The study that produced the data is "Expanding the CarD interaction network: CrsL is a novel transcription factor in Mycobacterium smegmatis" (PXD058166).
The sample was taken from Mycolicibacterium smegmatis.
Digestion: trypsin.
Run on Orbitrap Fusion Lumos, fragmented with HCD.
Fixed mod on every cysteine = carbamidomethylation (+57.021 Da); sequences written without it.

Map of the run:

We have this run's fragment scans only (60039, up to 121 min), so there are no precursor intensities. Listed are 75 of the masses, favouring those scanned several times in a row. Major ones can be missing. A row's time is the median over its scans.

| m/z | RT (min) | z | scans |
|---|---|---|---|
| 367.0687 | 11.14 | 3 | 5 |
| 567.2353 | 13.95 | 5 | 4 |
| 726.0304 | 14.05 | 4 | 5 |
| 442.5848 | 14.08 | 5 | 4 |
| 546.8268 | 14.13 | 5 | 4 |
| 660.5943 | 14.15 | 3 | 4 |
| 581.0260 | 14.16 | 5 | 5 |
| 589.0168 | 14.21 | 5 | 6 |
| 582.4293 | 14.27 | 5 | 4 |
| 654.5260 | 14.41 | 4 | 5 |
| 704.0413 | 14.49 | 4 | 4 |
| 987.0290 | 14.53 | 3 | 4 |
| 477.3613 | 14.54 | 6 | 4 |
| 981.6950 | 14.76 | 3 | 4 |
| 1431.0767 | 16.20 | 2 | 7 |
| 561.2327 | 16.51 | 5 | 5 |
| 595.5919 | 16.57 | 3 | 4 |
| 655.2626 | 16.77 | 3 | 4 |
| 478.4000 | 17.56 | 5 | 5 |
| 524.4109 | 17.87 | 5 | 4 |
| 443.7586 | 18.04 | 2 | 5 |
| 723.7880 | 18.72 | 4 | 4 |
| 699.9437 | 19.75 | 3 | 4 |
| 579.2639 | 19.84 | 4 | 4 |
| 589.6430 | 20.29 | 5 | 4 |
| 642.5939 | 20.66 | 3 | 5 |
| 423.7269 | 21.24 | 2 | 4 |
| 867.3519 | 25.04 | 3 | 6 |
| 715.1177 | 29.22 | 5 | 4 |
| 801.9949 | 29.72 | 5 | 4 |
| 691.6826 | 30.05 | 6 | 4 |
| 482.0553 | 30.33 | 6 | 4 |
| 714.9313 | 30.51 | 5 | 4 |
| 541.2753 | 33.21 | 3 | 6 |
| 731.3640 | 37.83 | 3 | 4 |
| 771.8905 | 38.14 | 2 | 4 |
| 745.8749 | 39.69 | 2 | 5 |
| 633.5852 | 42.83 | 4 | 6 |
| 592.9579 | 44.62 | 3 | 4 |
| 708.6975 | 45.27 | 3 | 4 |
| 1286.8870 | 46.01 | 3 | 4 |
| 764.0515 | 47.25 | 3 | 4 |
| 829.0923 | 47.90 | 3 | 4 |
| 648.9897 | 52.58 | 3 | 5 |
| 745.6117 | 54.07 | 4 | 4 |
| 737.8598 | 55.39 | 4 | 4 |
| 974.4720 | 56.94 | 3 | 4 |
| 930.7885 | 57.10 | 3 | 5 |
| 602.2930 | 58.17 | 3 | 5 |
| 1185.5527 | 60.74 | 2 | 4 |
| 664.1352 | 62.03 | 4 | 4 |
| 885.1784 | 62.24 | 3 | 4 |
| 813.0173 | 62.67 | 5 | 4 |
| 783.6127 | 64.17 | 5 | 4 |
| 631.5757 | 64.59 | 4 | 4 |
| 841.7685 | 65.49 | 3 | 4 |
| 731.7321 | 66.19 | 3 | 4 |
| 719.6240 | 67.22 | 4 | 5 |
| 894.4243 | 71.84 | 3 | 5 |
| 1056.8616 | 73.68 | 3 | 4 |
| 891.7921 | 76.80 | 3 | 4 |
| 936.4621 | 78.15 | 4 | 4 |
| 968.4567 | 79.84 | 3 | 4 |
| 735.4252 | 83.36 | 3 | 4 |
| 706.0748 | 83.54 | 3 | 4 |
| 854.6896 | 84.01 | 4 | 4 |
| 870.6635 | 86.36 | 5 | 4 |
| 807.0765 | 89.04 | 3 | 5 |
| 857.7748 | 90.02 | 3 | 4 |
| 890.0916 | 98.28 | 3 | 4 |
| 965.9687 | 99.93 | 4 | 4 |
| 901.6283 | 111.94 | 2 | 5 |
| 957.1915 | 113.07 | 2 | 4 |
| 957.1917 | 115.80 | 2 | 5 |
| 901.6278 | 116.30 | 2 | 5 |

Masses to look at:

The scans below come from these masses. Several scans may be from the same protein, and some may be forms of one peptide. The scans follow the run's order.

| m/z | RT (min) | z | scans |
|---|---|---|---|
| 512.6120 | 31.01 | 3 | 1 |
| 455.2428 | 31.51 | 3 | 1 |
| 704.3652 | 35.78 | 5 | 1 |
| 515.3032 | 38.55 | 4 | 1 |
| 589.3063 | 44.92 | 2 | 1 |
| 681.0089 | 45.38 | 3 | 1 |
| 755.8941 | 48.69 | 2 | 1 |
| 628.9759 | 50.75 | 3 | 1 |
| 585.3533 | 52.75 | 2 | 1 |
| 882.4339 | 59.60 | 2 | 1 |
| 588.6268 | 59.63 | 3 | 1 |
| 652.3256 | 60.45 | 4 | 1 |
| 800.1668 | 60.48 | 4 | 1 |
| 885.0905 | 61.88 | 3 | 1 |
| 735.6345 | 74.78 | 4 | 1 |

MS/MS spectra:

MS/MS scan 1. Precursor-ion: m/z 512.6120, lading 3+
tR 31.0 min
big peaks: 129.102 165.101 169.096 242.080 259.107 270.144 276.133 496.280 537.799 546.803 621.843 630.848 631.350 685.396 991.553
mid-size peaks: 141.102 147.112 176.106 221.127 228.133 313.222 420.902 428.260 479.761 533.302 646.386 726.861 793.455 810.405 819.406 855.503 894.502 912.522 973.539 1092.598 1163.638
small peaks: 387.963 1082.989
Best candidate: FQPATPTFLNSGKK (99%)
Protein: Ribonucleoside-diphosphate reductase subunit alpha 1 (nrdE1, P0CG99)
Peak assignments: 129.102 y1-H2O | 141.102 internal PA-CO | 147.112 y1 | 169.096 internal PA | 228.133 internal LN | 259.107 b2-NH3 | 270.144 internal PAT | 276.133 b2 | 420.902 y12+++ | 496.280 y9++ | 533.302 y5 | 537.799 y10-H2O++ | 546.803 y10++ | 621.843 y12-H2O++ | 630.848 y12++ | 631.350 y12++ iso1 | 646.386 y6 | 793.455 y7 | 894.502 y8 | 973.539 y9-H2O | 991.553 y9 | 1092.598 y10 | 1163.638 y11

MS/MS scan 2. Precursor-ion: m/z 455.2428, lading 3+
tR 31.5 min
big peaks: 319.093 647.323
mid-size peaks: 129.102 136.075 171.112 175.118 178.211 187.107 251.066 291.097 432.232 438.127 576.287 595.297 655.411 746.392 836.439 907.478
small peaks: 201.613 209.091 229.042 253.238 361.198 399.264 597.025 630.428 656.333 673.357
Best candidate: DVNKAQIYAWR (99%)
Protein: Ribonucleoside-diphosphate reductase subunit alpha 1 (nrdE1, P0CG99)
Peak assignments: 136.075 Y immonium | 175.118 y1 | 187.107 a2 | 361.198 y2 | 432.232 y3 | 595.297 y4 | 656.333 b6 | 836.439 y6 | 907.478 y7

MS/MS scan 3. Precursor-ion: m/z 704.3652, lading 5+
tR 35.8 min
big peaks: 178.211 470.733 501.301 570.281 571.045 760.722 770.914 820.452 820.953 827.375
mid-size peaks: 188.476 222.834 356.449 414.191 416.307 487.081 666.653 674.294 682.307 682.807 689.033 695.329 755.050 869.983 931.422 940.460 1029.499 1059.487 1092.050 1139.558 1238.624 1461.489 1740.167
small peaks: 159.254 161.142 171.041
Best candidate: HGIYNQNLQAVPPTGSISYINHSTSSIHPVASK (60%)
Protein: Ribonucleoside-diphosphate reductase subunit alpha 1 (nrdE1, P0CG99), if the peptide is right
Peak assignments: 414.191 b7++ | 470.733 b8++ | 501.301 y5 | 570.281 b10++ | 695.329 b6-H2O | 760.722 y22+++ | 827.375 b7 | 940.460 b8 | 1092.050 y21++ | 1139.558 b10 | 1238.624 b11

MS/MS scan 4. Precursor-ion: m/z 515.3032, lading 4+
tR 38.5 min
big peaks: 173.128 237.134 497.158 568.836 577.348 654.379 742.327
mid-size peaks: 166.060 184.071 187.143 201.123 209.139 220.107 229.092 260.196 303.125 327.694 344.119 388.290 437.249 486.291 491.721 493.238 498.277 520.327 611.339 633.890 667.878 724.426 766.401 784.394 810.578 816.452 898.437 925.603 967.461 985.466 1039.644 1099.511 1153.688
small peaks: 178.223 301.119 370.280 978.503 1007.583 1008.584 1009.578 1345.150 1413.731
Best candidate: RGGGVALLLSNIREHGAPIK (90%)
Protein: Ribonucleoside-diphosphate reductase subunit alpha 1 (nrdE1, P0CG99)
Peak assignments: 260.196 y2 | 498.277 b6 | 611.339 y11++ | 667.878 y12++ | 724.426 y13++

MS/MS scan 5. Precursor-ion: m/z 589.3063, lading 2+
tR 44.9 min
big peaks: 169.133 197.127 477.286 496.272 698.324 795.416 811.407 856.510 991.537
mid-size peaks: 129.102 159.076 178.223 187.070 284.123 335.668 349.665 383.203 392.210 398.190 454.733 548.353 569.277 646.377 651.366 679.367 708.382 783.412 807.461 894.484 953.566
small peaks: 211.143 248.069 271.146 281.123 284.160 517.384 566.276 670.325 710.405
Best candidate: GEPVSCFLLR (99%)
Protein: Ribonucleoside-diphosphate reductase subunit alpha 1 (nrdE1, P0CG99)
Peak assignments: 159.076 a2 | 187.070 b2 | 284.123 b3 | 284.160 internal PVS | 496.272 y8++ | 548.353 y4 | 708.382 y5 | 795.416 y6 | 894.484 y7 | 991.537 y8

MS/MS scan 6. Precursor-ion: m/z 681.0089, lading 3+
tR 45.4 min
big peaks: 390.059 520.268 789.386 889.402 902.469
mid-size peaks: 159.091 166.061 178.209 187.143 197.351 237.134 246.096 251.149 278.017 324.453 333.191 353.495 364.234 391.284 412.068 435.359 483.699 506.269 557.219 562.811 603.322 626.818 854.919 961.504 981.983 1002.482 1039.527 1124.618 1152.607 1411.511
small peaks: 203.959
Best candidate: RLFADADIHIPTQDDWK (90%)
Protein: Ribonucleoside-diphosphate reductase subunit alpha 1 (nrdE1, P0CG99)
Peak assignments: 159.091 W immonium | 251.149 internal IH | 333.191 y2 | 364.234 internal IHI | 520.268 b9++ | 557.219 internal PTQDD | 603.322 b5 | 626.818 y10++ | 789.386 b7 | 854.919 b15++ | 889.402 y7 | 902.469 b8 | 1002.482 y8 | 1039.527 b9 | 1124.618 a10 | 1152.607 b10

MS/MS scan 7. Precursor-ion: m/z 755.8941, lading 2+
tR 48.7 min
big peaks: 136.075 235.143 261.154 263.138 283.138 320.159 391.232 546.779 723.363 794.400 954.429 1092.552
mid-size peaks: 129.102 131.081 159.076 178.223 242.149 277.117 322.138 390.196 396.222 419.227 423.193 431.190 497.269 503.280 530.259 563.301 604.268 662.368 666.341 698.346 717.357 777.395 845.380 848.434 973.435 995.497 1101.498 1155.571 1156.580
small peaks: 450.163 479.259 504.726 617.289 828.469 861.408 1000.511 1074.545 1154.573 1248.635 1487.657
Best candidate: VYGVPFADVSVTEK (99%)
Protein: Ribonucleoside-diphosphate reductase subunit alpha 1 (nrdE1, P0CG99)
Peak assignments: 129.102 y1-H2O | 136.075 Y immonium | 235.143 a2 | 263.138 b2 | 320.159 b3 | 391.232 a4 | 419.227 b4 | 431.190 internal PFAD | 530.259 internal PFADV | 546.779 y10++ | 563.301 y5 | 617.289 internal PFADVS | 662.368 y6 | 777.395 y7 | 848.434 y8 | 995.497 y9 | 1074.545 y10-H2O | 1092.552 y10 | 1248.635 y12
Probable co-eluting peptide: SAYPGQITSNM(ox)FCAGYLEGGK, charge 3, m/z 756.34; its peaks: 159.076 b2 | 261.154 y3 | 322.138 b3 | 390.196 y4 | 503.280 y5 | 604.268 b6 | 666.341 y6 | 717.357 b7 | 723.363 y7 | 794.400 y8 | 954.429 y9 | 1101.498 y10

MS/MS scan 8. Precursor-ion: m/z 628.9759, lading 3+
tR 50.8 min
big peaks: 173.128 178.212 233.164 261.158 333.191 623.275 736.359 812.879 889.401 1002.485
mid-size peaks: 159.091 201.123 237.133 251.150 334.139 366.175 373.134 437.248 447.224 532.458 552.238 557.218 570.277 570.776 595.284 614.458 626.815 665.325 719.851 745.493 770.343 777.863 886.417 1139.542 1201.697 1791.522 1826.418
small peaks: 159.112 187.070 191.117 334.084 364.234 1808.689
Compared with scan 6, the neutral mass is about 156.10 Da lighter. The peaks in common include scan 6's y2, y7, y8 and y10++. Shifted by that mass: scan 6's b5 to 447.224 (b4 here).
Best candidate: LFADADIHIPTQDDWK (99%)
Protein: Ribonucleoside-diphosphate reductase subunit alpha 1 (nrdE1, P0CG99)
Peak assignments: 159.091 W immonium | 187.070 internal AD | 233.164 a2 | 251.150 internal IH | 261.158 b2 | 333.191 y2 | 334.139 internal FAD | 364.234 internal IHI | 366.175 internal DIH | 373.134 internal ADAD | 447.224 b4 | 557.218 internal PTQDD | 570.277 y9++ | 626.815 y10++ | 719.851 y12++ | 812.879 y14++ | 886.417 y15++ | 889.401 y7 | 1002.485 y8 | 1139.542 y9
Probable co-eluting peptide: SIVHPSYNSNTLNNDIMLIKLK, charge 4, m/z 629.34; its peaks: 201.123 b2 | 437.248 b4 | 614.458 y5 | 745.493 y6 | 1201.697 y10

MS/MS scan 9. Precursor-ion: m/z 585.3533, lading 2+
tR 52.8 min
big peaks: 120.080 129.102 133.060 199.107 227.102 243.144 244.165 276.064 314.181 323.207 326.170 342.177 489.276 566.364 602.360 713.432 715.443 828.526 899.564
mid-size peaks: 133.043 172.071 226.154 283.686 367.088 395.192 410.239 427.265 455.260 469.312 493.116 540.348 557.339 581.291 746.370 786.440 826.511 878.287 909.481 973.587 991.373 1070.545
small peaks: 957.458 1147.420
Best candidate: GGGVALLLSNIR (99%)
Protein: Ribonucleoside-diphosphate reductase subunit alpha 1 (nrdE1, P0CG99)
Peak assignments: 172.071 b3 | 314.181 a5 | 342.177 b5 | 427.265 a6 | 455.260 b6 | 489.276 y4 | 602.360 y5 | 715.443 y6 | 828.526 y7 | 899.564 y8
Probable co-eluting peptide: DCGCKPCICTVPEVSSVFIFPPKPK, charge 5, m/z 585.29; its peaks: 244.165 y2 | 276.064 b2 | 469.312 y4 | 493.116 b4 | 566.364 y5 | 713.432 y6 | 826.511 y7 | 878.287 b7 | 973.587 y8 | 991.373 b8

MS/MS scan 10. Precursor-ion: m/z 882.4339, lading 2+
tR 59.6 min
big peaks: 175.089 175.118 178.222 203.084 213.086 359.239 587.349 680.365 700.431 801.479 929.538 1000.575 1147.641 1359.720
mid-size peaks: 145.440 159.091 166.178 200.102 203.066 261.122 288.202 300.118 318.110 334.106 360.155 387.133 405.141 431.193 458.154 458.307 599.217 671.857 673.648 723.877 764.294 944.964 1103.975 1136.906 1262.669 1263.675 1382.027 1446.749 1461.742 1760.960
Best candidate: AMDSPDFAQTIEVAIR (99%)
Protein: Ribonucleoside-diphosphate reductase subunit alpha 1 (nrdE1, P0CG99)
Peak assignments: 175.089 a2 | 175.118 y1 | 200.102 internal AQ | 203.066 internal DS | 203.084 b2 | 213.086 internal PD | 288.202 y2 | 300.118 internal DSP | 318.110 b3 | 334.106 internal MDS | 359.239 y3 | 360.155 internal PDF | 387.133 b4-H2O | 405.141 b4 | 431.193 internal PDFA | 458.307 y4 | 587.349 y5 | 671.857 y12-NH3++ | 680.365 y12++ | 700.431 y6 | 723.877 y13++ | 764.294 b7 | 801.479 y7 | 929.538 y8 | 1000.575 y9 | 1147.641 y10 | 1262.669 y11 | 1263.675 y11 iso1 | 1359.720 y12 | 1446.749 y13

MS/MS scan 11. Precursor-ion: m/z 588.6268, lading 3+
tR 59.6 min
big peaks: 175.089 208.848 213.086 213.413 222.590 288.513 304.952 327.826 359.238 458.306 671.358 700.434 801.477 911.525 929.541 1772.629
The same neutral mass as scan 10, in a different charge state and at about the same time. The peaks in common include that scan's y3, y4, y6, y7 and y8.
Best candidate: AMDSPDFAQTIEVAIR (90%)
Protein: Ribonucleoside-diphosphate reductase subunit alpha 1 (nrdE1, P0CG99)
Peak assignments: 175.089 a2 | 213.086 internal PD | 359.238 y3 | 458.306 y4 | 671.358 y12-H2O++ | 700.434 y6 | 801.477 y7 | 911.525 y8-H2O | 929.541 y8

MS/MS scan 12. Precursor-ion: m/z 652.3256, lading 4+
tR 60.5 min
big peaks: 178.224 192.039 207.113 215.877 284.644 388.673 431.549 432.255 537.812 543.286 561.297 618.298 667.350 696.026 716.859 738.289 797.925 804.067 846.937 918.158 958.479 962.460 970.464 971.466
Best candidate: QRGEPVSCFLLRIEDNMESIGR (90%)
Protein: Ribonucleoside-diphosphate reductase subunit alpha 1 (nrdE1, P0CG99)
Peak assignments: 284.644 b5++ | 432.255 y4 | 543.286 y5-H2O | 561.297 y5 | 618.298 y15+++ | 667.350 b6 | 716.859 y12++ | 846.937 y14++ | 970.464 y16++

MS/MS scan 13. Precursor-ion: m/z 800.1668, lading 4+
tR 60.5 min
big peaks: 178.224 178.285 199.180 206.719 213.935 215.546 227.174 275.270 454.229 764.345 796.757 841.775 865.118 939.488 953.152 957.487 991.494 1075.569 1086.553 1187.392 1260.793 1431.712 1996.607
Best candidate: IIDTYAAATQHVDQGLSLTLFFKDTATTR (60%)
Protein: Ribonucleoside-diphosphate reductase subunit alpha 1 (nrdE1, P0CG99), if the peptide is right
Peak assignments: 199.180 a2 | 227.174 b2 | 939.488 y8 | 957.487 y17++ | 991.494 b19-NH3++ | 1075.569 y19++ | 1086.553 y9

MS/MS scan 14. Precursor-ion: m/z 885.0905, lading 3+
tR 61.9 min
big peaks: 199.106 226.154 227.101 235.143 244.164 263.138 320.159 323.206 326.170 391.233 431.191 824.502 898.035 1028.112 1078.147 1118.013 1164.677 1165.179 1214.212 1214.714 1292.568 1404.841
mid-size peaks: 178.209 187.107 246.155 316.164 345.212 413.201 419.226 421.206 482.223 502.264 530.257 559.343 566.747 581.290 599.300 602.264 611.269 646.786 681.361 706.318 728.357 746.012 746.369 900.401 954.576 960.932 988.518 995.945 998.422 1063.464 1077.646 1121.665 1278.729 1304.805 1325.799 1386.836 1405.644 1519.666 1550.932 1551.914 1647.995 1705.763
Relative to scan 7, this peptide measures about 1142.48 Da heavier. Recurring here: that scan's b2, b3 and b4. Shifted by that mass, divided by the ion's charge: scan 7's y5 to 1705.763 (y14 here), y10++ to 1118.013 (y19++ here).
Best candidate: VYGVPFADVSVTEKYYEMVDDAR (90%)
Protein: Ribonucleoside-diphosphate reductase subunit alpha 1 (nrdE1, P0CG99)
Peak assignments: 235.143 a2 | 246.155 y2 | 263.138 b2 | 316.164 internal PFA | 320.159 b3 | 391.233 a4 | 419.226 b4 | 421.206 internal EKY | 431.191 internal PFAD | 530.257 internal PFADV | 706.318 y6 | 995.945 y17++ | 998.422 y8 | 1118.013 y19++ | 1519.666 y12 | 1705.763 y14

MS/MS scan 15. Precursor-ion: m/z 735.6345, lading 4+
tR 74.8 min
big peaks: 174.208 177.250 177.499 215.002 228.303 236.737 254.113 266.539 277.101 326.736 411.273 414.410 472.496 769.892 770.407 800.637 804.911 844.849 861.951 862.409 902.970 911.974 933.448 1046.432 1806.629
Best candidate: YLERFEDRVVMVALTLAAGDTELAEK (60%)
Protein: Ribonucleoside-diphosphate reductase subunit alpha 1 (nrdE1, P0CG99), if the peptide is right
Peak assignments: 804.911 b13++ | 862.409 y8 | 902.970 b15-H2O++ | 911.974 b15++ | 933.448 y9

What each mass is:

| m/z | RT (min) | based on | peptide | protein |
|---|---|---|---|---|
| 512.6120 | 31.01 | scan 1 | FQPATPTFLNSGKK | nrdE1 |
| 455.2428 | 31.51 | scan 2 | DVNKAQIYAWR | nrdE1 |
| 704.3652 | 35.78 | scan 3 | HGIYNQNLQAVPPTGSISYINHSTSSIHPVASK (uncertain) | nrdE1, if the peptide is right |
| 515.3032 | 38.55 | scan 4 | RGGGVALLLSNIREHGAPIK | nrdE1 |
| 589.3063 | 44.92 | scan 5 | GEPVSCFLLR | nrdE1 |
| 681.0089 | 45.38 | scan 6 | RLFADADIHIPTQDDWK | nrdE1 |
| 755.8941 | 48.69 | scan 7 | VYGVPFADVSVTEK | nrdE1 |
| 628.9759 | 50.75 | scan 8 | LFADADIHIPTQDDWK | nrdE1 |
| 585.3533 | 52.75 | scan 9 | GGGVALLLSNIR | nrdE1 |
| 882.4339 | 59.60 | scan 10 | AMDSPDFAQTIEVAIR | nrdE1 |
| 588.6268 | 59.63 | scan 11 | AMDSPDFAQTIEVAIR | nrdE1 |
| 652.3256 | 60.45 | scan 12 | QRGEPVSCFLLRIEDNMESIGR | nrdE1 |
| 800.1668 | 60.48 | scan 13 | IIDTYAAATQHVDQGLSLTLFFKDTATTR (uncertain) | nrdE1, if the peptide is right |
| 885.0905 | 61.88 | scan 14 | VYGVPFADVSVTEKYYEMVDDAR | nrdE1 |
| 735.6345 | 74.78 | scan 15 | YLERFEDRVVMVALTLAAGDTELAEK (uncertain) | nrdE1, if the peptide is right |

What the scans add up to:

- Scans 1, 2, 4, 5, 6, 7, 8, 9, 10, 11, 12 and 14: 11 peptides of Ribonucleoside-diphosphate reductase subunit alpha 1 (nrdE1, P0CG99). These scans cover residues 165-200, 211-230, 325-347, 433-448, 559-575 and 683-693 of its 722 residues. Scans 3, 13 and 15 may belong here too.